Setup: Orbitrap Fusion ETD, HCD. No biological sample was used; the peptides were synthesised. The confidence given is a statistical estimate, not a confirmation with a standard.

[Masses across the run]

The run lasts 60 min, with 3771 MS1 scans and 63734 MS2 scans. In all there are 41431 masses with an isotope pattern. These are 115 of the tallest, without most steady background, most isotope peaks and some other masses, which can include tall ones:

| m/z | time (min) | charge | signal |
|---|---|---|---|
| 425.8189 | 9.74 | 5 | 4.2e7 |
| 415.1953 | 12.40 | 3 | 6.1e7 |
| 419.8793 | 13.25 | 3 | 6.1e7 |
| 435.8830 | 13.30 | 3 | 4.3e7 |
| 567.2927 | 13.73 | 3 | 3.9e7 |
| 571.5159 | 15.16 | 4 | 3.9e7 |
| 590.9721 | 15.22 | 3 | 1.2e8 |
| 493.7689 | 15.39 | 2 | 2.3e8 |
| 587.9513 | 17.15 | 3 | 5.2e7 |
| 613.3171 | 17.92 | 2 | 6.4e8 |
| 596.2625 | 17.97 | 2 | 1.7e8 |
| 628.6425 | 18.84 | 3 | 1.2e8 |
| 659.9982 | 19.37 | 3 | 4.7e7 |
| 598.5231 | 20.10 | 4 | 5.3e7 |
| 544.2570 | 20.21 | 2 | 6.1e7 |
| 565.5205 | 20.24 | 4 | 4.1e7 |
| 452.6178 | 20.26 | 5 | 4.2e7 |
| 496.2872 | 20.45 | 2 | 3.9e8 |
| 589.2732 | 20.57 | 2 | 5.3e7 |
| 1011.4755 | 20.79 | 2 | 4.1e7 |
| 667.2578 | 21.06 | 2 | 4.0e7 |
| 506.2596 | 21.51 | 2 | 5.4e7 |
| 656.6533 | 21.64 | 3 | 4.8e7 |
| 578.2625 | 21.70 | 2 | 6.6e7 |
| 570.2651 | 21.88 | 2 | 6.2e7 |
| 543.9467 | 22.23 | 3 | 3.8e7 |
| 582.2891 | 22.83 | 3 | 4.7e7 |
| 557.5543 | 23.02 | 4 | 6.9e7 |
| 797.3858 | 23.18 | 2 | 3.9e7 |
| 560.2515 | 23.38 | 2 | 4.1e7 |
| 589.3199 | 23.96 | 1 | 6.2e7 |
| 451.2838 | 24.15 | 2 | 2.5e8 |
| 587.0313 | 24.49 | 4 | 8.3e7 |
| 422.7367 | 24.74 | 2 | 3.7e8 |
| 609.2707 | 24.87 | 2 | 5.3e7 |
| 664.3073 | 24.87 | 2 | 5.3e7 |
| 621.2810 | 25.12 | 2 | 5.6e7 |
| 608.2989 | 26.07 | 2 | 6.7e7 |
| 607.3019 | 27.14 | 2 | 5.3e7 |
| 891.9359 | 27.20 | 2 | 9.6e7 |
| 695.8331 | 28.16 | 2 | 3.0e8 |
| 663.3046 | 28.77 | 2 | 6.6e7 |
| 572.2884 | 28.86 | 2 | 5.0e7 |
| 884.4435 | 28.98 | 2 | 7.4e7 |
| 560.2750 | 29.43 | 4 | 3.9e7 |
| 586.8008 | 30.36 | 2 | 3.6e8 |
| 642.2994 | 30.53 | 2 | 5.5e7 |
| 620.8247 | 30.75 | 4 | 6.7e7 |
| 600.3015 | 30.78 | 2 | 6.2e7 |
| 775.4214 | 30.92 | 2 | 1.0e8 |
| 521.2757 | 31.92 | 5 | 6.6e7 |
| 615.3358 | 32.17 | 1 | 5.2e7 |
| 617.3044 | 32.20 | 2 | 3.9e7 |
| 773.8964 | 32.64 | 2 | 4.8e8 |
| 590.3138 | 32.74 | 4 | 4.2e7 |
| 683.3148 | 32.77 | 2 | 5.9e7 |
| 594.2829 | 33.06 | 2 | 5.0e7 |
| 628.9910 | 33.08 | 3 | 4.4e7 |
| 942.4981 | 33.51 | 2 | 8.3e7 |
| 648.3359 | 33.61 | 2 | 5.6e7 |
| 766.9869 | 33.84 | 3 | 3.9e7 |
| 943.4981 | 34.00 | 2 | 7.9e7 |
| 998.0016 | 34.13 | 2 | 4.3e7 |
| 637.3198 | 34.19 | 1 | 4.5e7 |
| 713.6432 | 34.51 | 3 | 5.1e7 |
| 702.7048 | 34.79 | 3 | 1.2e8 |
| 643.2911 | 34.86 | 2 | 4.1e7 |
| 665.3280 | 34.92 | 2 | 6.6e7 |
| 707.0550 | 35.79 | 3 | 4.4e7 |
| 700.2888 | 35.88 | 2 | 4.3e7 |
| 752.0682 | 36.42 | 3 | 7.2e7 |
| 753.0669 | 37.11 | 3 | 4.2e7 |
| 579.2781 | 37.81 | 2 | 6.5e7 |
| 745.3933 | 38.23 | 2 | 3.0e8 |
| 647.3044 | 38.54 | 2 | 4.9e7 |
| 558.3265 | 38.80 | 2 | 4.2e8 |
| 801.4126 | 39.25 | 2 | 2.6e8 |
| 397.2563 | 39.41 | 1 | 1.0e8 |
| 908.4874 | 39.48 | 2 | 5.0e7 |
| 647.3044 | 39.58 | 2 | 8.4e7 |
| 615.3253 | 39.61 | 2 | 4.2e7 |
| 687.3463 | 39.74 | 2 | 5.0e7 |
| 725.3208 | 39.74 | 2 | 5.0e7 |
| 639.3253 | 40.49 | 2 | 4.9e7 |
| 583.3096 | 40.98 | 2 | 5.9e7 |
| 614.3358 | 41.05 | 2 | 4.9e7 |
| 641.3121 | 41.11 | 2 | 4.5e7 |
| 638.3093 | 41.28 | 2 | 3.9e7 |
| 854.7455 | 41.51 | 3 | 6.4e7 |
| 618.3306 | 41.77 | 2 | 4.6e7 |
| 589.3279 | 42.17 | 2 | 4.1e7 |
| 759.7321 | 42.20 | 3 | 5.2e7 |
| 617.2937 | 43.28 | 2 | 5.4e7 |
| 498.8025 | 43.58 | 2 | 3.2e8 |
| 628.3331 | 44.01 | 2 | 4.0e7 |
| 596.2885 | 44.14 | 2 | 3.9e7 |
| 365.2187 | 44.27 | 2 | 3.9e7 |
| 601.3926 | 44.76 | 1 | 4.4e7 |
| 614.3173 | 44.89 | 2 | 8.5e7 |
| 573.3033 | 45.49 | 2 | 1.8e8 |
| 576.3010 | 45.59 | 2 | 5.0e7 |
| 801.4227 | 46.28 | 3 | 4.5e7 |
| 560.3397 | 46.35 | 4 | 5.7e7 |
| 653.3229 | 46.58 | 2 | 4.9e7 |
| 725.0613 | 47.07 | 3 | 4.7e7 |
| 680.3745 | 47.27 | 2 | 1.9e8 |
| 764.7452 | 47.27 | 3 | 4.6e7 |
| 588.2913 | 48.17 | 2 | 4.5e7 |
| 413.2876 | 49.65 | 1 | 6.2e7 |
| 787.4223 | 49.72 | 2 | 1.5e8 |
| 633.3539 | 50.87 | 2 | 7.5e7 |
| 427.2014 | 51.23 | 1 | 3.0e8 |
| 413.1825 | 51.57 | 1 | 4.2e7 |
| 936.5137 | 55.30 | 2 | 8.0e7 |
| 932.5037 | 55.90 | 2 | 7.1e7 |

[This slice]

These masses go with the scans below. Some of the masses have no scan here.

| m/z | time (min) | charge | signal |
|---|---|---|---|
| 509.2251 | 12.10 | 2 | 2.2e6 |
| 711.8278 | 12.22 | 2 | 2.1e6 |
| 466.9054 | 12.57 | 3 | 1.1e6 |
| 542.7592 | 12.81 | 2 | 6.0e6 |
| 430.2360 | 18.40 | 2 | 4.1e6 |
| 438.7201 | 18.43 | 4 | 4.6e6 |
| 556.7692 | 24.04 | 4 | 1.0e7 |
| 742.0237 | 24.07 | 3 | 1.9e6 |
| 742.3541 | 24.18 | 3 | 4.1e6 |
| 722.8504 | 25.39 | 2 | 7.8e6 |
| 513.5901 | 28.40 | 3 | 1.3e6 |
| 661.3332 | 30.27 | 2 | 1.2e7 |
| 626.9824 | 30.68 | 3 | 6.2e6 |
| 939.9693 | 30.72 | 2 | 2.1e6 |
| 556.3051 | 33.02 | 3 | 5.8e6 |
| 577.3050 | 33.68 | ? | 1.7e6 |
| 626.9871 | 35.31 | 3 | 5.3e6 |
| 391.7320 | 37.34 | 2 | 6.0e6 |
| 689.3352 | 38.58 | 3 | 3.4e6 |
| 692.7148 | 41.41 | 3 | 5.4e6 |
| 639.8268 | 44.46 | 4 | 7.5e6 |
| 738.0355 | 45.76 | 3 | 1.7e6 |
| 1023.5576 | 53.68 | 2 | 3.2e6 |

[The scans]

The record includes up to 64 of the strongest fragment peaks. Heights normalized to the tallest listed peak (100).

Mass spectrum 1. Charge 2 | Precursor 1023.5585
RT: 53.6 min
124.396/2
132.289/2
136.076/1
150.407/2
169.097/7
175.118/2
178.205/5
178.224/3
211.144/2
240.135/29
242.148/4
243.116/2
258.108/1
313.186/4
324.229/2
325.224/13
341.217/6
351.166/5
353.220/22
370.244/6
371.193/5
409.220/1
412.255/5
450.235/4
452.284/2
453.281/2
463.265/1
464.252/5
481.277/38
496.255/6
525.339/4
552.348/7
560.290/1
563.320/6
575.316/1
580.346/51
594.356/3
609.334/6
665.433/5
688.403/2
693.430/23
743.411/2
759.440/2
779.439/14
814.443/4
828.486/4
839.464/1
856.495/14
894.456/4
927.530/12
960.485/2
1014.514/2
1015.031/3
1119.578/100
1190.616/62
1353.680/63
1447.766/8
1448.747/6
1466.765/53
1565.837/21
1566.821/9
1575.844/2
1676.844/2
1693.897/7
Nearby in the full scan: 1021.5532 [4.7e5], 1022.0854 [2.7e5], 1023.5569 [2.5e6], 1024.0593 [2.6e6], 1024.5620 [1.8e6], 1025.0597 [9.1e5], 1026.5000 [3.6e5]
Matched peaks: {"imm(Y)": 136.08, "b2": 169.10, "y1": 175.12, "b3": 240.14, "internal-LQ": 242.15, "internal-ALQ": 313.19, "a4": 325.22, "internal-LQV": 341.22, "b4": 353.22, "y3": 409.22, "internal-ALQV": 412.26, "a5": 453.28, "b5-H2O": 463.27, "b5-NH3": 464.25, "b5": 481.28, "y4": 496.26, "a6": 552.35, "y10 2+": 560.29, "b6-NH3": 563.32, "b6": 580.35, "y5": 609.33, "a7": 665.43, "b7": 693.43, "y7": 779.44, "a8": 828.49, "b8-NH3": 839.46, "b8": 856.50, "b9": 927.53, "y10": 1119.58, "y11": 1190.62, "y12": 1353.68, "y13-H2O": 1448.75, "y13": 1466.77, "y14": 1565.84, "y14 M+1": 1566.82, "y15": 1693.90}
Best hit: PAALQVLYAPQDAVLSSFR (prob. 99%)

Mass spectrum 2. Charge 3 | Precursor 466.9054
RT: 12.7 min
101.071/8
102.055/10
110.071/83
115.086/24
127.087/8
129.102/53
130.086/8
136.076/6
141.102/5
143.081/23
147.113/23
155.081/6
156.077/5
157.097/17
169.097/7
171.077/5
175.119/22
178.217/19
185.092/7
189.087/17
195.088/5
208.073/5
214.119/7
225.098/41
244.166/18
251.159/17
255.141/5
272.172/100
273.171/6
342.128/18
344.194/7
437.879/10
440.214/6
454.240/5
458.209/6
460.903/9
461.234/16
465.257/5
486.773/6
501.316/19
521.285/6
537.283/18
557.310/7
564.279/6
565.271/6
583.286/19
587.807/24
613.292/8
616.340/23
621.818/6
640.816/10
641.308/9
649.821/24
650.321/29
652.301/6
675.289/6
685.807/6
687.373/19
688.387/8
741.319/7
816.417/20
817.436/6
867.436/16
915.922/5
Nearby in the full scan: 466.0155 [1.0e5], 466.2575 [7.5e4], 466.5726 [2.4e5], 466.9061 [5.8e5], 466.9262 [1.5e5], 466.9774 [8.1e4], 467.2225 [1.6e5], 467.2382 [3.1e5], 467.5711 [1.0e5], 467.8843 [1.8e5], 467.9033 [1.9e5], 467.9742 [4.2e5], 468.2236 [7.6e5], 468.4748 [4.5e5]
Matched peaks: {"imm(E)": 102.06, "imm(H)": 110.07, "internal-TS-H2O": 171.08, "y1": 175.12, "internal-TS": 189.09, "b2": 225.10, "y4 2+": 251.16, "y2-NH3": 255.14, "y2": 272.17, "y2 M+1": 273.17, "y6 2+": 344.19, "parent-H2O 3+": 460.90, "parent-NH3 3+": 461.23, "y8 2+": 465.26, "y4": 501.32, "y10 2+": 537.28, "b11 2+": 564.28, "b6-H2O": 565.27, "b6": 583.29, "y11 2+": 587.81, "y5": 616.34, "y6": 687.37, "y6 M+1": 688.39, "y7": 816.42}
Best hit: SHTSGIEADTKPR (prob. 99%)

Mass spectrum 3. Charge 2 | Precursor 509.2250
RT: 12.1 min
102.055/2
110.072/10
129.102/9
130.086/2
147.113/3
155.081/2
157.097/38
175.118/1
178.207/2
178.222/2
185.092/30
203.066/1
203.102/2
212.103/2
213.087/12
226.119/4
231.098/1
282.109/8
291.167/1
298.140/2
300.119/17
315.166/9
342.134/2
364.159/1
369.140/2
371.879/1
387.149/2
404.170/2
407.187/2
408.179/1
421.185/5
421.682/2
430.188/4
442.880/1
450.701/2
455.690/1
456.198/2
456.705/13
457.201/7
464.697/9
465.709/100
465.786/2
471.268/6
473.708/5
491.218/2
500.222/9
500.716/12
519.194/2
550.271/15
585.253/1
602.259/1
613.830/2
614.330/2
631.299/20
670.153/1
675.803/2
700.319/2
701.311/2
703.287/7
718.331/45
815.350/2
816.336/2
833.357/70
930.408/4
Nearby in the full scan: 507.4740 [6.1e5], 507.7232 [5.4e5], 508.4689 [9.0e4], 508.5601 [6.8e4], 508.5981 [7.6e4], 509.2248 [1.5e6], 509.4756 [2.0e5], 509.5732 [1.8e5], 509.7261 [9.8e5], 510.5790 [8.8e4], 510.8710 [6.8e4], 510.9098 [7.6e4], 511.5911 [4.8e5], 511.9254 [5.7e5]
Matched peaks: {"a2": 157.10, "b2": 185.09, "internal-DS": 203.07, "internal-PD": 213.09, "internal-PQ": 226.12, "b3-H2O": 282.11, "y3-NH3": 298.14, "b3": 300.12, "y3": 315.17, "b4-H2O": 369.14, "b4": 387.15, "internal-SC(+57.02)R": 404.17, "y7-H2O 2+": 408.18, "y8-H2O 2+": 456.71, "y8-H2O 2+ M+1": 457.20, "b8 2+": 464.70, "y8 2+": 465.71, "y4": 471.27, "parent-H2O 2+": 500.22, "parent-NH3 2+": 500.72, "internal-DSC(+57.02)R": 519.19, "y5": 631.30, "y6-H2O": 700.32, "b6": 703.29, "y6": 718.33, "y7-H2O": 815.35, "y7-NH3": 816.34, "y7": 833.36, "y8": 930.41}
Best hit: SPDSC(+57.02)RPQA (prob. 99%)

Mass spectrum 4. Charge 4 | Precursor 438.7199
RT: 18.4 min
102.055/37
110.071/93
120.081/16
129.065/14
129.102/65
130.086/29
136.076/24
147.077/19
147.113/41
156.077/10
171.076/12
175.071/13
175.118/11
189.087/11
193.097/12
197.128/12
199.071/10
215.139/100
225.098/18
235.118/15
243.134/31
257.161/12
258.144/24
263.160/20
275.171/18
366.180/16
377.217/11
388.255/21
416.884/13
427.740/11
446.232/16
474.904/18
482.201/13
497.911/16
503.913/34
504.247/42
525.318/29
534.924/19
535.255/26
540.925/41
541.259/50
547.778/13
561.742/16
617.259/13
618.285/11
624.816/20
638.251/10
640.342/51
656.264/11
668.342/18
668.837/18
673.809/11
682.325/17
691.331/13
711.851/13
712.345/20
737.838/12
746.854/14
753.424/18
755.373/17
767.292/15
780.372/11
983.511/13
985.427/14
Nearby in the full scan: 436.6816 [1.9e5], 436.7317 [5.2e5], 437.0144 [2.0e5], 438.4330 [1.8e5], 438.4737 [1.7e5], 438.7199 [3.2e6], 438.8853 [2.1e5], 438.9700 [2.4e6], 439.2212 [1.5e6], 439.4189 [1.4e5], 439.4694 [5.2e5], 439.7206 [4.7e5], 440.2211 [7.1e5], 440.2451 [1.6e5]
Matched peaks: {"imm(E)": 102.06, "imm(H)": 110.07, "y1-H2O": 129.10, "y1-NH3": 130.09, "internal-SS-CO": 147.08, "y1": 147.11, "internal-SS": 175.07, "a2": 215.14, "internal-SH": 225.10, "b2": 243.13, "y2-H2O": 257.16, "y2-NH3": 258.14, "y4 2+": 263.16, "y2": 275.17, "internal-LDH": 366.18, "y6 2+": 377.22, "y3": 388.26, "y10 3+": 416.88, "y7 2+": 427.74, "y12 3+": 474.90, "internal-SHQE": 482.20, "y13 3+": 503.91, "y13 3+ M+1": 504.25, "y4": 525.32, "y10 2+": 624.82, "y5": 640.34, "y11 2+": 668.34, "y11 2+ M+1": 668.84, "b12-H2O 2+": 673.81, "y12 2+": 711.85, "y12 2+ M+1": 712.35, "y13-NH3 2+": 746.85, "y6": 753.42, "y13 2+": 755.37, "y8": 983.51}
Best hit: LESSSHQETLDHIQK (prob. 99%)

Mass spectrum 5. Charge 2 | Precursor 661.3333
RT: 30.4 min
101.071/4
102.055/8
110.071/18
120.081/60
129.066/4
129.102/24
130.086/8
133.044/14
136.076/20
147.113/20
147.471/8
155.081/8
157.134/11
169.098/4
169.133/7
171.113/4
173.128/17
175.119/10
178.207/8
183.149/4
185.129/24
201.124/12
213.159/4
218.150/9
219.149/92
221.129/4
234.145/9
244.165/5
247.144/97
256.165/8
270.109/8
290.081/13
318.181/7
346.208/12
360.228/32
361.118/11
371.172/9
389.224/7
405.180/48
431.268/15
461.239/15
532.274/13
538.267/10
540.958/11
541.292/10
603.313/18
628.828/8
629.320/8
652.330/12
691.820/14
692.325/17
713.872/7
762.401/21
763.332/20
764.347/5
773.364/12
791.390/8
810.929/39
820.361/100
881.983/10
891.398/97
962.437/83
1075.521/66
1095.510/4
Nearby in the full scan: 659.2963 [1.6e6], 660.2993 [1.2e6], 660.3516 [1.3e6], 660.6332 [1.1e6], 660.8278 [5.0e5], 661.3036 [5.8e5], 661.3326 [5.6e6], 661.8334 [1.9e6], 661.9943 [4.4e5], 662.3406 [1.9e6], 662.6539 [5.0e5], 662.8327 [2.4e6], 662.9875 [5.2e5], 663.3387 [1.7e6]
Matched peaks: {"imm(Q)": 101.07, "imm(F)": 120.08, "internal-AG": 129.07, "y1-H2O": 129.10, "y1-NH3": 130.09, "imm(C(cam))": 133.04, "y1": 147.11, "internal-LA-CO": 157.13, "internal-LA": 185.13, "y2-NH3": 201.12, "internal-VL": 213.16, "y2": 218.15, "a2": 219.15, "b2": 247.14, "internal-LAA": 256.17, "y3": 346.21, "b3": 360.23, "b4": 431.27, "y4": 461.24, "y5": 532.27, "y11 2+": 538.27, "y6": 603.31, "parent-H2O 2+": 652.33, "y7": 763.33, "y7 M+1": 764.35, "y8": 820.36, "y9": 891.40, "y10": 962.44, "y11": 1075.52}
Best hit: FVLAAGC(+57.02)AADQAK (prob. 99%)

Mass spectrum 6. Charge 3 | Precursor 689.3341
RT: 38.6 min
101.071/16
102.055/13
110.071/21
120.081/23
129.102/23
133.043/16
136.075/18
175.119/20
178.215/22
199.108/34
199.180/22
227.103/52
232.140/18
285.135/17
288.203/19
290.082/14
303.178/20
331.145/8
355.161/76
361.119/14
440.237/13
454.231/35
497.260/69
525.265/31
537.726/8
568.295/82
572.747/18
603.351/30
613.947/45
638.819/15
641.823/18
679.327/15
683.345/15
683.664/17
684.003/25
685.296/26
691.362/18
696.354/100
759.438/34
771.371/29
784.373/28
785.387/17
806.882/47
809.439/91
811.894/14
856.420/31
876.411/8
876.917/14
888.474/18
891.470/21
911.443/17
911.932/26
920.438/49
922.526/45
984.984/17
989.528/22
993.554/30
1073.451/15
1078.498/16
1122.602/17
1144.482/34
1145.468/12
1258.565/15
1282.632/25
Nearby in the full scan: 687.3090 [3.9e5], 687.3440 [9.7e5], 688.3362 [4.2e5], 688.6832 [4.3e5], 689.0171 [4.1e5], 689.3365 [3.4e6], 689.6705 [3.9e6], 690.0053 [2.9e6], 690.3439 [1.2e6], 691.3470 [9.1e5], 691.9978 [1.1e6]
Matched peaks: {"imm(Q)": 101.07, "imm(E)": 102.06, "imm(H)": 110.07, "imm(C(cam))": 133.04, "y1": 175.12, "a2": 199.11, "b2": 227.10, "y2": 232.14, "internal-C(+57.02)E": 290.08, "y3": 303.18, "internal-VAC(+57.02)": 331.15, "b3": 355.16, "internal-C(+57.02)EA": 361.12, "y4": 440.24, "b4": 454.23, "y5": 497.26, "b5": 525.27, "y6": 568.30, "y12 2+": 641.82, "y7-NH3": 679.33, "parent-H2O 3+": 683.35, "parent-NH3 3+": 683.66, "parent-NH3 3+ M+1": 684.00, "b6": 685.30, "y13 2+": 691.36, "y7": 696.35, "y14 2+": 771.37, "b7": 784.37, "b7 M+1": 785.39, "y15 2+": 806.88, "y8": 809.44, "y16 2+": 856.42, "y17-H2O 2+": 911.44, "y17-NH3 2+": 911.93, "y17 2+": 920.44, "y9": 922.53, "y18 2+": 984.98, "y10": 993.55, "b9": 1073.45, "y11": 1122.60, "b10": 1144.48, "b10 M+1": 1145.47, "y12": 1282.63}
Best hit: PEQVAC(+57.02)VC(+57.02)EALLQAGHAGR (prob. 99%)

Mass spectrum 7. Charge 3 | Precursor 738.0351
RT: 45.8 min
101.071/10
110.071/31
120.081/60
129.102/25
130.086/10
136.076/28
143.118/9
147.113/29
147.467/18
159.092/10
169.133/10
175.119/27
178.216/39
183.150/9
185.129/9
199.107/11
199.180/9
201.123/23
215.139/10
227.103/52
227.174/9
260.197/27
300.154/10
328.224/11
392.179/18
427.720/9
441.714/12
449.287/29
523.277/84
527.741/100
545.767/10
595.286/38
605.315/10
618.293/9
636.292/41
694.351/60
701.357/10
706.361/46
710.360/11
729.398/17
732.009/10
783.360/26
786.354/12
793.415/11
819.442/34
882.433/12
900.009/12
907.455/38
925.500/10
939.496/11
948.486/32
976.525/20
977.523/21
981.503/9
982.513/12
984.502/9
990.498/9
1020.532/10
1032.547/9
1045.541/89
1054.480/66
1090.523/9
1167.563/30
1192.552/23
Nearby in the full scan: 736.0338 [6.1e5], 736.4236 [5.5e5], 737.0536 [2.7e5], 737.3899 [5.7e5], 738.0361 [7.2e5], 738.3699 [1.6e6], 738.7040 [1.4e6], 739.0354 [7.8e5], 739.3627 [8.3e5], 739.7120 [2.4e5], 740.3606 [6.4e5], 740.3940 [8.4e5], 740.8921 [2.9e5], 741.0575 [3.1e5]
Matched peaks: {"imm(H)": 110.07, "imm(F)": 120.08, "y1": 175.12, "b4": 449.29, "y5": 595.29, "y6": 694.35, "b13-H2O 2+": 701.36, "b13 2+": 710.36, "parent-H2O 3+": 732.01, "y7": 793.42, "y16 2+": 882.43, "y8": 907.46, "b9": 990.50, "y9": 1020.53, "b11": 1192.55}
Best hit: HVVLPVDDDSDLNVVASFDR (prob. 90%)

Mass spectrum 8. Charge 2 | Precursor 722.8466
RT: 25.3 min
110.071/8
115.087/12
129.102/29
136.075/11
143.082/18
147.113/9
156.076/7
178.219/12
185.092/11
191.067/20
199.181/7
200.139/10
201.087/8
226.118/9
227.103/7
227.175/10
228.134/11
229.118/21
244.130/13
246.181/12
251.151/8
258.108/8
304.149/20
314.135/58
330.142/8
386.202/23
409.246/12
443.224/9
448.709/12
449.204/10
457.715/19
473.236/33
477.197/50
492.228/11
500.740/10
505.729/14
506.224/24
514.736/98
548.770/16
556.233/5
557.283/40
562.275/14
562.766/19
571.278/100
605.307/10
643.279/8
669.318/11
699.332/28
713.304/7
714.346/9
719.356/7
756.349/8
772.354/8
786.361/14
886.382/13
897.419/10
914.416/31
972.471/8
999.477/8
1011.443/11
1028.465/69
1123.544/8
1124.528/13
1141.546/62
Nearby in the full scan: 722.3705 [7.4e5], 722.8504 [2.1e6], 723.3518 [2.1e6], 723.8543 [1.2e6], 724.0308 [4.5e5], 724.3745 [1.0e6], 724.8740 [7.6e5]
Matched peaks: {"a2": 115.09, "b2": 143.08, "internal-SP": 185.09, "y2": 191.07, "internal-LI-CO": 199.18, "internal-NL-CO": 200.14, "internal-PE": 227.10, "internal-LI": 227.18, "internal-NL": 228.13, "internal-ID": 229.12, "internal-DK": 244.13, "b3": 258.11, "y3": 304.15, "internal-SPE": 314.14, "internal-SQN": 330.14, "b4": 386.20, "internal-SQNL": 443.22, "b9-H2O 2+": 448.71, "b9-NH3 2+": 449.20, "b9 2+": 457.72, "b5": 473.24, "b10-H2O 2+": 505.73, "b10-NH3 2+": 506.22, "b10 2+": 514.74, "internal-PESQN": 556.23, "b11-H2O 2+": 562.28, "b11-NH3 2+": 562.77, "b11 2+": 571.28, "internal-PESQNL": 669.32, "b7": 699.33, "parent-NH3 2+": 714.35, "b8": 786.36, "b9": 914.42, "y9": 972.47, "b10-NH3": 1011.44, "b10": 1028.47, "b11-H2O": 1123.54, "b11-NH3": 1124.53, "b11": 1141.55}
Best hit: AADKSPESQNLIDG (prob. 90%)

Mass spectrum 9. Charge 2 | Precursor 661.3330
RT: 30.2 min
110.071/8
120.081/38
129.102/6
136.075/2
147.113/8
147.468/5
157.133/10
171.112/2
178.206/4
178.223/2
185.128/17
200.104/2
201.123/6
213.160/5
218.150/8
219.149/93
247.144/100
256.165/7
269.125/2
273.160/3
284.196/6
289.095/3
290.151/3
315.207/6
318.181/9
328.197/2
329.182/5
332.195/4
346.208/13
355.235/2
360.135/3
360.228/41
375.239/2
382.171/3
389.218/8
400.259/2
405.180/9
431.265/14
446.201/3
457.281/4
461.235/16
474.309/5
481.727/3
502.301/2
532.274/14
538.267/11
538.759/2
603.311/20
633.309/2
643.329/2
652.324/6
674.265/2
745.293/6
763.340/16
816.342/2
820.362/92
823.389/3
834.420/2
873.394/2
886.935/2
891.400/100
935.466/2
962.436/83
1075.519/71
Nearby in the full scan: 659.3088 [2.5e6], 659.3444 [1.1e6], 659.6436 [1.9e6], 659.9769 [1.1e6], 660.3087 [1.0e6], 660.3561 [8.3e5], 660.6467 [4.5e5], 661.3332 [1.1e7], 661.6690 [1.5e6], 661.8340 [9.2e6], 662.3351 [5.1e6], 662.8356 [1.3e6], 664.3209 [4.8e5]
The same precursor as scan 5 and at about the same time. Shared peaks include that scan's y5, y6, y7, y8, y9, y10, y11 and y11 2+.
Matched peaks: {"imm(F)": 120.08, "y1-H2O": 129.10, "y1": 147.11, "internal-LA-CO": 157.13, "internal-LA": 185.13, "internal-QA": 200.10, "y2-NH3": 201.12, "internal-VL": 213.16, "y2": 218.15, "a2": 219.15, "b2": 247.14, "internal-LAA": 256.17, "internal-VLA": 284.20, "internal-AGC(+57.02)": 289.10, "y3-H2O": 328.20, "y3-NH3": 329.18, "y3": 346.21, "internal-VLAA": 355.24, "internal-AAGC(+57.02)": 360.14, "b3": 360.23, "y7 2+": 382.17, "b4": 431.27, "y9 2+": 446.20, "y4": 461.24, "a5": 474.31, "y10 2+": 481.73, "b5": 502.30, "y5": 532.27, "y11 2+": 538.27, "y6": 603.31, "parent-H2O 2+": 652.32, "y7": 763.34, "y8": 820.36, "y9-H2O": 873.39, "y9": 891.40, "y10": 962.44, "y11": 1075.52}
Best hit: FVLAAGC(+57.02)AADQAK (prob. 99%)

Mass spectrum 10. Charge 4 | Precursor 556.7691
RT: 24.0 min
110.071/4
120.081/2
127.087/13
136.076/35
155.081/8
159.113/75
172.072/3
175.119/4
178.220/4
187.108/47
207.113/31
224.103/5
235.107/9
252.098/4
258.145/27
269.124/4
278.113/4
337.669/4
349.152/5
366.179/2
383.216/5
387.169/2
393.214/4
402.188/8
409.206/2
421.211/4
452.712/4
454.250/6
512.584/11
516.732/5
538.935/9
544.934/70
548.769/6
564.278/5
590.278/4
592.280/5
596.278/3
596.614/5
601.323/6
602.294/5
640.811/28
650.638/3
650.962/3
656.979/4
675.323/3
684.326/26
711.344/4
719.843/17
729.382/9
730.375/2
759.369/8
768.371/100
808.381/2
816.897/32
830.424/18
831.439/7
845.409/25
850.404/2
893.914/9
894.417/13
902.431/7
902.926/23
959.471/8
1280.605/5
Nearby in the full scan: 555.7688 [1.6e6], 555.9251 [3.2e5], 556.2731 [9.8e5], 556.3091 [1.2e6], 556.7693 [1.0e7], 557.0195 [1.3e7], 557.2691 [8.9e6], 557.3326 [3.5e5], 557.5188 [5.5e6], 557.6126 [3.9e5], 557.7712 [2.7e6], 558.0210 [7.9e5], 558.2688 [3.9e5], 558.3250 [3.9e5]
Matched peaks: {"imm(H)": 110.07, "imm(F)": 120.08, "internal-GP-CO": 127.09, "imm(Y)": 136.08, "internal-GP": 155.08, "a2": 159.11, "internal-NG": 172.07, "y1": 175.12, "b2": 187.11, "internal-AY-CO": 207.11, "internal-AY": 235.11, "b3": 258.15, "internal-NGP": 269.12, "internal-YN": 278.11, "internal-AYN": 349.15, "y10 3+": 366.18, "y3": 383.22, "a4": 393.21, "b4": 421.21, "y4": 454.25, "y15 3+": 512.58, "y16 3+": 544.93, "y10 2+": 548.77, "a6": 564.28, "b6": 592.28, "y5": 601.32, "y12 2+": 640.81, "y13-H2O 2+": 675.32, "y13 2+": 684.33, "y14 2+": 719.84, "y7": 729.38, "y7 M+1": 730.38, "y15-H2O 2+": 759.37, "y15 2+": 768.37, "y16-NH3 2+": 808.38, "y16 2+": 816.90, "y8": 830.42, "y8 M+1": 831.44, "y17 2+": 845.41, "y18-NH3 2+": 893.91, "y18-NH3 2+ M+1": 894.42, "y18 2+": 902.43, "y9": 959.47, "y12": 1280.61}
Best hit: SVAYNGPPASPSHETGAFAHAR (prob. 99%)

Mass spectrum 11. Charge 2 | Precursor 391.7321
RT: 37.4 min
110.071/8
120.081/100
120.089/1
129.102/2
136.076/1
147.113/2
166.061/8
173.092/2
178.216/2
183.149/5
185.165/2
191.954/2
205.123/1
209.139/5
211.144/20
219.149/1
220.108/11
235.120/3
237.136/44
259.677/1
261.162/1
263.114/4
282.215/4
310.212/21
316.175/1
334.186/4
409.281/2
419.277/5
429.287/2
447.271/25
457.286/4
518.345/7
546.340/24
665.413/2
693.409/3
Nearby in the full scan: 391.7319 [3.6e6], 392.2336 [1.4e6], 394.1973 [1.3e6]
Matched peaks: {"imm(H)": 110.07, "imm(F)": 120.08, "internal-PL-CO": 183.15, "a2": 209.14, "internal-PL": 211.14, "internal-HP": 235.12, "b2": 237.14, "internal-PLV": 310.21, "b3-H2O": 316.18, "b3": 334.19, "a4": 419.28, "b4": 447.27, "internal-PLVF": 457.29, "a5": 518.35, "b5": 546.34, "a6": 665.41, "b6": 693.41}
Best hit: VHPLVFA (prob. 98%)

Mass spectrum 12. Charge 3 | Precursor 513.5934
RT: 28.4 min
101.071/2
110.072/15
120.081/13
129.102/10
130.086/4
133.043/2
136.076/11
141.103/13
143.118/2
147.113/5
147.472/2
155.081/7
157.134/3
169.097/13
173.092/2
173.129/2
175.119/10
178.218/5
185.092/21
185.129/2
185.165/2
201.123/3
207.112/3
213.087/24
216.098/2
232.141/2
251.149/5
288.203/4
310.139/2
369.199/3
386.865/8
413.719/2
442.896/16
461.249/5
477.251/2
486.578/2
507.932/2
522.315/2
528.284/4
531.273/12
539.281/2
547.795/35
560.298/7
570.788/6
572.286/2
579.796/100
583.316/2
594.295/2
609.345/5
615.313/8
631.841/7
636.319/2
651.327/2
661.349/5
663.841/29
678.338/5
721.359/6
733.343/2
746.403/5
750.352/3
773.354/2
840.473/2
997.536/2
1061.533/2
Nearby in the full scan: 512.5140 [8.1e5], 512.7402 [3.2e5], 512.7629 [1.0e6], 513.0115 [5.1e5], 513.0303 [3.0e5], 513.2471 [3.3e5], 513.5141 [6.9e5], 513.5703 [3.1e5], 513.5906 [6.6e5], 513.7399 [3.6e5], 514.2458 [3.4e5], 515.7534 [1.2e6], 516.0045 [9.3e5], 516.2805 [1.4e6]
Matched peaks: {"imm(H)": 110.07, "internal-PA-CO": 141.10, "internal-PA": 169.10, "y1": 175.12, "a2": 185.09, "b2": 213.09, "internal-LH": 251.15, "b3": 310.14, "y12 3+": 442.90, "y4": 522.32, "y9 2+": 531.27, "y10-CH4SO 2+": 547.80, "y10-H2O 2+": 570.79, "y10 2+": 579.80, "y11-CH4SO 2+": 583.32, "y5": 609.35, "y11 2+": 615.31, "y12-CH4SO 2+": 631.84, "y12 2+": 663.84, "y13 2+": 721.36, "y6": 746.40, "y9-CH4SO": 997.54, "y9": 1061.53}
Best hit: PDPAPPM(+15.99)AHSPLHR (prob. 90%)

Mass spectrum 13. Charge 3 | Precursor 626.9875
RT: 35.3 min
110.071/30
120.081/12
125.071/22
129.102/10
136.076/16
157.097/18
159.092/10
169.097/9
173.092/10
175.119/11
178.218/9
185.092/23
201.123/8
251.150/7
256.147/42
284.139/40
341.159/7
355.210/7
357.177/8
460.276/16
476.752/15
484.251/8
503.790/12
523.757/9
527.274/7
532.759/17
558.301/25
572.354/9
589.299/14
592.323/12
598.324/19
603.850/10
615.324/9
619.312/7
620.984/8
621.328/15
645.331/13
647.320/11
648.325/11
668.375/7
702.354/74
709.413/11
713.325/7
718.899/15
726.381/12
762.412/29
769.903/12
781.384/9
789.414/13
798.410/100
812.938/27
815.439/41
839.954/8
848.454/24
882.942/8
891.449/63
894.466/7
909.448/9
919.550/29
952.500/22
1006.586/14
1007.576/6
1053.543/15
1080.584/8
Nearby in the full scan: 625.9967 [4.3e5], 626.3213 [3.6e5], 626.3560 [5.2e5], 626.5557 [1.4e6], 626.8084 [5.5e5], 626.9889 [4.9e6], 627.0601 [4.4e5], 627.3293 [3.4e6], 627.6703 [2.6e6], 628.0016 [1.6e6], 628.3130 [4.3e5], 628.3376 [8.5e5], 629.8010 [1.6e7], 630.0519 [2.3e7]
Matched peaks: {"imm(H)": 110.07, "internal-GV-CO": 129.10, "internal-GV": 157.10, "imm(W)": 159.09, "y1": 175.12, "internal-SP": 185.09, "internal-HL": 251.15, "a2": 256.15, "b2": 284.14, "b3": 341.16, "y9 2+": 476.75, "b10-H2O 2+": 523.76, "y10 2+": 527.27, "b10 2+": 532.76, "y5": 558.30, "b11 2+": 589.30, "parent-H2O 3+": 620.98, "parent-H2O 3+ M+1": 621.33, "y6": 645.33, "y7": 702.35, "b7": 713.33, "y14 2+": 726.38, "y15 2+": 769.90, "y16-H2O 2+": 789.41, "y16 2+": 798.41, "y8": 815.44, "y17-NH3 2+": 882.94, "y17 2+": 891.45, "b9-H2O": 909.45, "y9": 952.50, "y10": 1053.54}
Best hit: PWGSGVELTHLGSPSAQR (prob. 99%)

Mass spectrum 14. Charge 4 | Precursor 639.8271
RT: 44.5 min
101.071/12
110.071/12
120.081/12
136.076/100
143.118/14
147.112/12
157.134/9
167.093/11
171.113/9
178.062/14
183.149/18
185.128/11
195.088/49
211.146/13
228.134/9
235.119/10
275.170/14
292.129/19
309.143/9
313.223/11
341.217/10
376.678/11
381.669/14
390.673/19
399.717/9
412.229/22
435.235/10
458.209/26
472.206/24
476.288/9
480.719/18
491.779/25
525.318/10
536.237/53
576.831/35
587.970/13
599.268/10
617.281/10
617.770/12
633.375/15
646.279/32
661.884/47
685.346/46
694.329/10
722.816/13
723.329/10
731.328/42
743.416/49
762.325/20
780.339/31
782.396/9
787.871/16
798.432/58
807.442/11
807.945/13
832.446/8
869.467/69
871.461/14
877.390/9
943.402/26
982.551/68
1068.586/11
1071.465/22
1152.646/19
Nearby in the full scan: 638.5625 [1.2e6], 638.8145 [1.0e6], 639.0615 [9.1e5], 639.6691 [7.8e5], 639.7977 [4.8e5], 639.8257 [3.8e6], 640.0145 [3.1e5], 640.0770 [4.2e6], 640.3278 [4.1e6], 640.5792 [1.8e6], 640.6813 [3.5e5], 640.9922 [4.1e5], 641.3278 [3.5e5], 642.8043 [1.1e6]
Matched peaks: {"imm(Q)": 101.07, "imm(H)": 110.07, "imm(Y)": 136.08, "internal-GL-CO": 143.12, "y1": 147.11, "internal-LA-CO": 157.13, "a2": 167.09, "internal-GL": 171.11, "internal-LA": 185.13, "b2": 195.09, "internal-GLG": 228.13, "internal-HP": 235.12, "y2": 275.17, "internal-YQ": 292.13, "b6 2+": 309.14, "internal-GLGI": 341.22, "b7-H2O 2+": 381.67, "b7 2+": 390.67, "y6 2+": 399.72, "y3": 412.23, "y7 2+": 435.24, "b8 2+": 472.21, "y8 2+": 491.78, "y4": 525.32, "b9 2+": 536.24, "y10 2+": 576.83, "b6-H2O": 599.27, "b6": 617.28, "b10 2+": 617.77, "y11 2+": 633.38, "b11 2+": 646.28, "y12 2+": 661.88, "y5": 685.35, "b13-NH3 2+": 722.82, "b13-NH3 2+ M+1": 723.33, "b13 2+": 731.33, "y13 2+": 743.42, "b7-H2O": 762.33, "b7": 780.34, "b14 2+": 787.87, "y6": 798.43, "y14 2+": 807.44, "y14 2+ M+1": 807.95, "y7": 869.47, "b8": 943.40, "y8": 982.55, "b9": 1071.47, "y10": 1152.65}
Best hit: GHPHTSYYQYGLGILALC(+57.02)LHQK (prob. 99%)

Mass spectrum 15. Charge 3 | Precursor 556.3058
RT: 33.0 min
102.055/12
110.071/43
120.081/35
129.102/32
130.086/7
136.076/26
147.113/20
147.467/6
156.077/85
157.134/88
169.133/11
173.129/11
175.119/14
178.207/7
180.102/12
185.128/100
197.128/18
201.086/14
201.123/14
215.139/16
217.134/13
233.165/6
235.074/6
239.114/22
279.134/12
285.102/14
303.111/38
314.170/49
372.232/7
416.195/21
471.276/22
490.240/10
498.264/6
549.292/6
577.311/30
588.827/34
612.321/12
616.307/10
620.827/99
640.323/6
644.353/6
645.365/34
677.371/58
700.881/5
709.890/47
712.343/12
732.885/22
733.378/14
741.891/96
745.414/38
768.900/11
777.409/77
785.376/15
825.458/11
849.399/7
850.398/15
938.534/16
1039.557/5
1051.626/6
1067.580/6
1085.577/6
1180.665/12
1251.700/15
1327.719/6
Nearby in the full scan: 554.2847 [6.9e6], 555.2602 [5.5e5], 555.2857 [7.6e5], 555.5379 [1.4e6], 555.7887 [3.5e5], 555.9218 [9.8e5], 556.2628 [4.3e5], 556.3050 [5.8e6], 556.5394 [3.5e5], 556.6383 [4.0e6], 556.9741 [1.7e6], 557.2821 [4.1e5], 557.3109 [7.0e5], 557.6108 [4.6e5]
Matched peaks: {"imm(E)": 102.06, "imm(H)": 110.07, "y1": 156.08, "a2": 157.13, "internal-LS-CO": 173.13, "b2": 185.13, "internal-LT-H2O": 197.13, "internal-AE": 201.09, "internal-LS": 201.12, "internal-LT": 215.14, "y2-CH4SO": 239.11, "y2-H2O": 285.10, "y2": 303.11, "b3": 314.17, "y3": 416.20, "y10 2+": 577.31, "y11-CH4SO 2+": 588.83, "y11-NH3 2+": 612.32, "y5": 616.31, "y11 2+": 620.83, "y12-CH4SO 2+": 645.37, "y12 2+": 677.37, "y13-CH4SO 2+": 709.89, "y13-H2O 2+": 732.89, "y13-NH3 2+": 733.38, "y13 2+": 741.89, "y14-CH4SO 2+": 745.41, "y14-NH3 2+": 768.90, "y14 2+": 777.41, "b12": 1251.70}
Best hit: IAELSGNRPLTVIM(+15.99)H (prob. 99%)

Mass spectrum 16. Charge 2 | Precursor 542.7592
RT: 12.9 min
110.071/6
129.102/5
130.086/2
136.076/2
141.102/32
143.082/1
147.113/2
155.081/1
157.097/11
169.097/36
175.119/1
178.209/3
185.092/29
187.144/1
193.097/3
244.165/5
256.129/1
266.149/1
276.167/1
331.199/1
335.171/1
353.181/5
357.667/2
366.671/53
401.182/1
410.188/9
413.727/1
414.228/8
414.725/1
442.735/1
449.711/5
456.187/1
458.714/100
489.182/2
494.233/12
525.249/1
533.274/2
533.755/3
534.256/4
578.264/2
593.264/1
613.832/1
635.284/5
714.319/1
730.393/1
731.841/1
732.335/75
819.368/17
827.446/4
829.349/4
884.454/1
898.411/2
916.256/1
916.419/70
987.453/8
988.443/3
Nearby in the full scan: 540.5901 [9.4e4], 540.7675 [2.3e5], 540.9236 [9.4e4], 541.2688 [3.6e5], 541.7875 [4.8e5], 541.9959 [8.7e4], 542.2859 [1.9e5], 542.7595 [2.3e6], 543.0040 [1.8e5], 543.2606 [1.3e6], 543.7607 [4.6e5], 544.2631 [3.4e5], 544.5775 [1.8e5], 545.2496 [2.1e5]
Matched peaks: {"y1-H2O": 129.10, "y1-NH3": 130.09, "a2": 141.10, "y1": 147.11, "internal-PG": 155.08, "internal-PS-CO": 157.10, "b2": 169.10, "internal-PS": 185.09, "y2": 244.17, "internal-APS": 256.13, "b3": 266.15, "y3": 331.20, "b4-H2O": 335.17, "b4": 353.18, "y7-H2O 2+": 357.67, "y7 2+": 366.67, "y8-H2O 2+": 401.18, "y8 2+": 410.19, "y9-H2O 2+": 449.71, "y9 2+": 458.71, "internal-PGSC(+57.02)S": 489.18, "y10 2+": 494.23, "parent-H2O 2+": 533.76, "parent-H2O 2+ M+1": 534.26, "y5": 578.26, "y6": 635.28, "y7-H2O": 714.32, "y7": 732.34, "y8": 819.37, "y9-H2O": 898.41, "y9": 916.42, "y10": 987.45, "y10 M+1": 988.44}
Best hit: PAPSPGSC(+57.02)SPK (prob. 99%)

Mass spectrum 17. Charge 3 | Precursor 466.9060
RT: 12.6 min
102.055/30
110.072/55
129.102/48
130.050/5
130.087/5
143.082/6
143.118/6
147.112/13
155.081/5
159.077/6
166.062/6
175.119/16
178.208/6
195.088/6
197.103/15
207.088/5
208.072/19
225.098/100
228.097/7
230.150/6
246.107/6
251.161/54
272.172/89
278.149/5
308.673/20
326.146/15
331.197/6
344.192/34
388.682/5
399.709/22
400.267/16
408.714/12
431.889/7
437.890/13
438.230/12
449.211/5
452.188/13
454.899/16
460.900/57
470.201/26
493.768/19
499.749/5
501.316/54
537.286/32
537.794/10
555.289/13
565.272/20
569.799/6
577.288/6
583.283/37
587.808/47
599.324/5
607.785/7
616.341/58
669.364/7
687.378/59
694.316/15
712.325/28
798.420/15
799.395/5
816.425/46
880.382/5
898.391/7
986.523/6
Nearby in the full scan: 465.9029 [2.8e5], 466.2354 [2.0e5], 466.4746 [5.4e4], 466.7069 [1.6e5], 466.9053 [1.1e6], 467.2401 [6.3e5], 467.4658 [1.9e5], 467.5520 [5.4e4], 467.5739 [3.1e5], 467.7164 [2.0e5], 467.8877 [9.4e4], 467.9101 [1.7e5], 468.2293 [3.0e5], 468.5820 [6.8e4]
The same precursor as scan 2 and at about the same time. Shared peaks include that scan's y4, y4 2+, y5, y6, y6 2+, y7, y10 2+ and y11 2+.
Matched peaks: {"imm(E)": 102.06, "imm(H)": 110.07, "y1": 175.12, "a2": 197.10, "b2": 225.10, "internal-TSG-H2O": 228.10, "internal-TK": 230.15, "internal-TSG": 246.11, "y4 2+": 251.16, "y2": 272.17, "y5 2+": 308.67, "b3": 326.15, "y6 2+": 344.19, "y7-H2O 2+": 399.71, "y3": 400.27, "y7 2+": 408.71, "y12 3+": 437.89, "y12 3+ M+1": 438.23, "b5-H2O": 452.19, "parent-H2O 3+": 460.90, "b5": 470.20, "y9 2+": 493.77, "y4": 501.32, "y10 2+": 537.29, "y10 2+ M+1": 537.79, "a6": 555.29, "b6-H2O": 565.27, "b6": 583.28, "y11 2+": 587.81, "y5": 616.34, "y6-H2O": 669.36, "y6": 687.38, "b7-H2O": 694.32, "b7": 712.33, "y7-NH3": 799.40, "y7": 816.43, "b9-H2O": 880.38, "b9": 898.39, "y9": 986.52}
Best hit: SHTSGIEADTKPR (prob. 99%)

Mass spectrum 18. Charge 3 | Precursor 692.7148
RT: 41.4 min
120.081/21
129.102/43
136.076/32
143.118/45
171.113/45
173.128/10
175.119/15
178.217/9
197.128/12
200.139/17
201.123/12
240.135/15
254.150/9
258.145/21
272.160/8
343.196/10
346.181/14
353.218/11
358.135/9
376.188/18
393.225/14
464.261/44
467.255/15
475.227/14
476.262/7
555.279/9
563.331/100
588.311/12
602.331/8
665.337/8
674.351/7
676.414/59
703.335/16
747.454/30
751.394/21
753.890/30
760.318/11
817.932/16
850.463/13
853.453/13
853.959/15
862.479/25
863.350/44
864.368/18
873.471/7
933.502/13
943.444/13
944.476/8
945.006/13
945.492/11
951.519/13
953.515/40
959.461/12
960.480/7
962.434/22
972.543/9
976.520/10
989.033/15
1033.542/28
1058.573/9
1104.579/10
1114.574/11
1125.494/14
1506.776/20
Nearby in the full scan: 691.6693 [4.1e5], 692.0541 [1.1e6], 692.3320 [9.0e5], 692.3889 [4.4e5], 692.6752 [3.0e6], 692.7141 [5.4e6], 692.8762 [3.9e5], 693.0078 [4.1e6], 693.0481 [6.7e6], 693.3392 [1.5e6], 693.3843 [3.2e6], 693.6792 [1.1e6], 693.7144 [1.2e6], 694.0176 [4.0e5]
Matched peaks: {"imm(F)": 120.08, "a2": 143.12, "b2": 171.11, "internal-SL-CO": 173.13, "y1": 175.12, "internal-AK": 200.14, "internal-SL": 201.12, "b3-H2O": 240.14, "internal-ASL-H2O": 254.15, "b3": 258.15, "internal-ASL": 272.16, "internal-ASLA": 343.20, "b4-H2O": 353.22, "internal-AGND": 358.14, "y3": 393.23, "y4": 464.26, "y5": 563.33, "b14 2+": 665.34, "y6": 676.41, "y7": 747.45, "y15 2+": 753.89, "y16 2+": 817.93, "y17 2+": 853.45, "y17 2+ M+1": 853.96, "y8": 862.48, "y19-NH3 2+": 945.01, "y19-NH3 2+ M+1": 945.49, "b20 2+": 951.52, "y19 2+": 953.52, "b10": 972.54, "y9": 976.52, "y20 2+": 989.03, "y10": 1033.54, "y11": 1104.58, "y15": 1506.78}
Best hit: VASLAKPGTFAGNDAIVAFAR (prob. 99%)

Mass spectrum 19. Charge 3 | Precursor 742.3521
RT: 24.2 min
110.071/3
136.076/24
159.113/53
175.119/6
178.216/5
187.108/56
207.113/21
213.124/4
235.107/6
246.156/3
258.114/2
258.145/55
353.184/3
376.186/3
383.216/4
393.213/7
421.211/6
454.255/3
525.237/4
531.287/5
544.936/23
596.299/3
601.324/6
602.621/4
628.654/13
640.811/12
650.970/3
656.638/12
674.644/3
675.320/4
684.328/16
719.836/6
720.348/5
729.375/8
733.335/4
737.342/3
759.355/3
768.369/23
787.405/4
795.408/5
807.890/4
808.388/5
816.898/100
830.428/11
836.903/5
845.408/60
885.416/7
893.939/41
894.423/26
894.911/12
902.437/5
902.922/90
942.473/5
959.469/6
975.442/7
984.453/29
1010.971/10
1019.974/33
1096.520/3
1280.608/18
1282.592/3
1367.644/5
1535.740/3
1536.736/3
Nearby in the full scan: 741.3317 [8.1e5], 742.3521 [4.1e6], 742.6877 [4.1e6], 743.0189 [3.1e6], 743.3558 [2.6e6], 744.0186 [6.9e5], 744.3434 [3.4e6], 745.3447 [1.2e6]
Against scan 10, this peptide measures about 0.99 Da heavier. Recurring here: scan 10's y9, y12, y12 2+, y13 2+, y14 2+, y15 2+, y16 2+ and y17 2+. Shifted by that mass, divided by the ion's charge: scan 10's y18 2+ to 902.92.
Matched peaks: {"imm(H)": 110.07, "imm(Y)": 136.08, "a2": 159.11, "y1": 175.12, "b2": 187.11, "internal-AY-CO": 207.11, "internal-AY": 235.11, "y2": 246.16, "b3": 258.15, "internal-PPAS": 353.18, "y3": 383.22, "a4": 393.21, "b4": 421.21, "y4": 454.26, "y5": 601.32, "y12 2+": 640.81, "y19 3+": 656.64, "y13-H2O 2+": 675.32, "y13 2+": 684.33, "y14 2+": 719.84, "y14 2+ M+1": 720.35, "y7": 729.38, "y15 2+": 768.37, "y16-H2O 2+": 807.89, "y16-NH3 2+": 808.39, "y16 2+": 816.90, "y8": 830.43, "y17-NH3 2+": 836.90, "y17 2+": 845.41, "y18 2+": 902.92, "y9": 959.47, "y19-H2O 2+": 975.44, "y19 2+": 984.45, "y20-H2O 2+": 1010.97, "y20 2+": 1019.97, "y10": 1096.52, "y12": 1280.61, "y13": 1367.64, "y15": 1535.74, "y15 M+1": 1536.74}
Best hit: SVAYN(+0.98)GPPASPSHETGAFAHAR (prob. 99%)

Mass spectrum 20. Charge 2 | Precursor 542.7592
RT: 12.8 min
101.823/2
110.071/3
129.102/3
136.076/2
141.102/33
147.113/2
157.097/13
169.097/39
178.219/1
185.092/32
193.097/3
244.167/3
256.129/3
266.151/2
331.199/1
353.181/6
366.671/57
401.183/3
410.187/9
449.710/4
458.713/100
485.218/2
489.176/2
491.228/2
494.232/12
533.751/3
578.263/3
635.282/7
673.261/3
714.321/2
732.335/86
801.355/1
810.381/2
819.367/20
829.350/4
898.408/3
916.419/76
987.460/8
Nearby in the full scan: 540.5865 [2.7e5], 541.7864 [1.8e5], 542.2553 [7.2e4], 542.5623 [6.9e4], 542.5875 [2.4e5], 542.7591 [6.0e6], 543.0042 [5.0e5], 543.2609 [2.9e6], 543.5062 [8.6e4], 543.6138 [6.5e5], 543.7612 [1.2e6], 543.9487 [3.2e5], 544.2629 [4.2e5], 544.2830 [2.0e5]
Same precursor as scan 16 and at about the same time. The peaks in common include that scan's y7, y7 2+, y8, y8 2+, y9, y9 2+, y10 and y10 2+.
Matched peaks: {"y1-H2O": 129.10, "a2": 141.10, "y1": 147.11, "internal-PS-CO": 157.10, "b2": 169.10, "internal-PS": 185.09, "y2": 244.17, "internal-APS": 256.13, "b3": 266.15, "y3": 331.20, "b4": 353.18, "y7 2+": 366.67, "y8-H2O 2+": 401.18, "y8 2+": 410.19, "y9-H2O 2+": 449.71, "y9 2+": 458.71, "internal-PGSC(+57.02)S": 489.18, "y4": 491.23, "y10 2+": 494.23, "parent-H2O 2+": 533.75, "y5": 578.26, "y6": 635.28, "y7-H2O": 714.32, "y7": 732.34, "y8-H2O": 801.36, "y8": 819.37, "y9-H2O": 898.41, "y9": 916.42, "y10": 987.46}
Best hit: PAPSPGSC(+57.02)SPK (prob. 99%)

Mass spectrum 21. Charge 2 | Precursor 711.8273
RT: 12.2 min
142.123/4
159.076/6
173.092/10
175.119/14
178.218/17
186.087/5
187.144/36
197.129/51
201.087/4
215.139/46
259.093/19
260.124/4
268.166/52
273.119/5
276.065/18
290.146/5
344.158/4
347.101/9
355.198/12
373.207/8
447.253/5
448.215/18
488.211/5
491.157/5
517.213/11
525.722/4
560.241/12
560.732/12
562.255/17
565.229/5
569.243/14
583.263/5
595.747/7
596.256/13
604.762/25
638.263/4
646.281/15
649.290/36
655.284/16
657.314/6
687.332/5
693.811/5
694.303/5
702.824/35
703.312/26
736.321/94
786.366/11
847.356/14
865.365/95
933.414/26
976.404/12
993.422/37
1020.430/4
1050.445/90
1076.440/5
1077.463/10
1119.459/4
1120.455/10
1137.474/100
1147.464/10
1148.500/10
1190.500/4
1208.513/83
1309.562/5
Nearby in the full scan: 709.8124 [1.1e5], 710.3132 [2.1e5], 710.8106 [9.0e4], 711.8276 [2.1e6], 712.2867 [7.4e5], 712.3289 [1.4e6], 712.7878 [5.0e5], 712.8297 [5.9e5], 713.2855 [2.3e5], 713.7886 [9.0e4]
Matched peaks: {"internal-AS": 159.08, "internal-TA": 173.09, "y1": 175.12, "internal-GQ": 186.09, "a2": 187.14, "b2-H2O": 197.13, "b2": 215.14, "internal-TAS": 260.12, "b3-H2O": 268.17, "y2-NH3": 273.12, "y2": 290.15, "internal-ASGQ": 344.16, "b4-H2O": 355.20, "b4": 373.21, "y4": 448.22, "y9-H2O 2+": 488.21, "y10-NH3 2+": 517.21, "y10 2+": 525.72, "y11-H2O 2+": 560.24, "y11-NH3 2+": 560.73, "y5": 562.26, "y11 2+": 569.24, "y12 2+": 604.76, "y13-H2O 2+": 646.28, "y6": 649.29, "y13 2+": 655.28, "b7": 687.33, "parent-H2O 2+": 702.82, "parent-NH3 2+": 703.31, "y7": 736.32, "y8-H2O": 847.36, "y8": 865.37, "y9-NH3": 976.40, "y9": 993.42, "y10": 1050.45, "y11-H2O": 1119.46, "y11-NH3": 1120.46, "y11": 1137.47, "y12-H2O": 1190.50, "y12": 1208.51, "y13": 1309.56}
Best hit: LTASGQESSNGTDR (prob. 99%)

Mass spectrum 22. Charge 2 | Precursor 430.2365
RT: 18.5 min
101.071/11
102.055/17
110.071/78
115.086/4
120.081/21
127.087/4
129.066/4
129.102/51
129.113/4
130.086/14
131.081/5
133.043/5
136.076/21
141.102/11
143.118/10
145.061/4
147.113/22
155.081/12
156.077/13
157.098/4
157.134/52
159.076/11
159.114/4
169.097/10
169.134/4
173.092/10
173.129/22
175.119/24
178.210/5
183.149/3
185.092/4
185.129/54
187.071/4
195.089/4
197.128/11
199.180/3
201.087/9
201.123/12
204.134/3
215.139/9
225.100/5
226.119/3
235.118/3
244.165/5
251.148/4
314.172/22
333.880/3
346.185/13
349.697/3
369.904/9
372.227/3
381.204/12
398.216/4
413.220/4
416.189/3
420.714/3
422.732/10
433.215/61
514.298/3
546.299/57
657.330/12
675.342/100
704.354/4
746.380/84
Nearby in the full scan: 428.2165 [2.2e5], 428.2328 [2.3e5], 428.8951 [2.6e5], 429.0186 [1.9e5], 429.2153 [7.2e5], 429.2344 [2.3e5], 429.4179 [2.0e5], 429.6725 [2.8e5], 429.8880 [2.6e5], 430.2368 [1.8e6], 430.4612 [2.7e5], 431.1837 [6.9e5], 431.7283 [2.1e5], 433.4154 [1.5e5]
Matched peaks: {"imm(E)": 102.06, "imm(R)": 129.11, "internal-SG": 145.06, "a2": 157.13, "internal-AE-CO": 173.09, "internal-LS-CO": 173.13, "y1": 175.12, "b2": 185.13, "internal-AE": 201.09, "internal-LS": 201.12, "b3": 314.17, "y3": 346.19, "y4-NH3": 416.19, "y4": 433.22, "y5": 546.30, "y6-H2O": 657.33, "y6": 675.34, "y7": 746.38}
Best hit: IAELSGNR (prob. 99%)

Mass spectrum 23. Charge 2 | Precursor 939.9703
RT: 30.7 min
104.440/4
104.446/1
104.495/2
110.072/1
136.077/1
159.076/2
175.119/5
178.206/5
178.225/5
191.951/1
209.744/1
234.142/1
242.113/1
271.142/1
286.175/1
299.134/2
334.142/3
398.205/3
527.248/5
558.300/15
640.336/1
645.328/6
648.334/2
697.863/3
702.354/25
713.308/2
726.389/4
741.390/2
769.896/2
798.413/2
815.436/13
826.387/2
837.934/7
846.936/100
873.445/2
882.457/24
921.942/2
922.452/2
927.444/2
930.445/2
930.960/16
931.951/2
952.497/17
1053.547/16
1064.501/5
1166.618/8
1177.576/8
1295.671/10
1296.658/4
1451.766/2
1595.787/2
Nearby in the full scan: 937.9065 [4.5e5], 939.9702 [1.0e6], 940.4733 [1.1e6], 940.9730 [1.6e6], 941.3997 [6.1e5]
Same neutral mass as scan 13, in a different charge state, but 5 min earlier. The peaks in common include that scan's y6, y7, y8, y9, y10, y14 2+, y15 2+ and y16 2+.
Matched peaks: {"imm(H)": 110.07, "internal-SA": 159.08, "y1": 175.12, "internal-GSP": 242.11, "y5": 558.30, "y6": 645.33, "y12 2+": 648.33, "y13 2+": 697.86, "y7": 702.35, "b7": 713.31, "y14 2+": 726.39, "y15 2+": 769.90, "y16 2+": 798.41, "y8": 815.44, "b8": 826.39, "y17-H2O 2+": 882.46, "b9": 927.44, "parent-H2O 2+": 930.96, "y9": 952.50, "y10": 1053.55, "b10": 1064.50, "y11": 1166.62, "b11": 1177.58, "y12": 1295.67, "y12 M+1": 1296.66, "y14": 1451.77, "y16": 1595.79}
Best hit: PWGSGVELTHLGSPSAQR (prob. 90%)

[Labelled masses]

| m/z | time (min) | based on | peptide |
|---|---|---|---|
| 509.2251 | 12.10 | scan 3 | SPDSC(+57.02)RPQA |
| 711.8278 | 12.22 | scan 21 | LTASGQESSNGTDR |
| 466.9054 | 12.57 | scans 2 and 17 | SHTSGIEADTKPR |
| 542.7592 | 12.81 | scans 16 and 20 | PAPSPGSC(+57.02)SPK |
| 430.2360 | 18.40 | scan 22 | IAELSGNR |
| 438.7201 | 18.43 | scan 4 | LESSSHQETLDHIQK |
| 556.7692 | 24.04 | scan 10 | SVAYNGPPASPSHETGAFAHAR |
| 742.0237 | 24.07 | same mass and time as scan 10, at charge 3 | SVAYNGPPASPSHETGAFAHAR |
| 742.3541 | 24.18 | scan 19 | SVAYN(+0.98)GPPASPSHETGAFAHAR |
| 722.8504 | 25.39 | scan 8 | AADKSPESQNLIDG |
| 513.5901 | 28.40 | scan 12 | PDPAPPM(+15.99)AHSPLHR |
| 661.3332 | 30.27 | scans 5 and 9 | FVLAAGC(+57.02)AADQAK |
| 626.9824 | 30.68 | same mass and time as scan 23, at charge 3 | PWGSGVELTHLGSPSAQR |
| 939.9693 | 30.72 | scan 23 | PWGSGVELTHLGSPSAQR |
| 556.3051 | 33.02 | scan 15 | IAELSGNRPLTVIM(+15.99)H |
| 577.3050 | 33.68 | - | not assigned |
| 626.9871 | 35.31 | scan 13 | PWGSGVELTHLGSPSAQR |
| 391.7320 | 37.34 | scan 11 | VHPLVFA |
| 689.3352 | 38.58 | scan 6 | PEQVAC(+57.02)VC(+57.02)EALLQAGHAGR |
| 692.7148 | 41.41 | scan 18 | VASLAKPGTFAGNDAIVAFAR |
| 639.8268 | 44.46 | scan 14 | GHPHTSYYQYGLGILALC(+57.02)LHQK |
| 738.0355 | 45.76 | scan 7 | HVVLPVDDDSDLNVVASFDR |
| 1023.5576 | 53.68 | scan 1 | PAALQVLYAPQDAVLSSFR |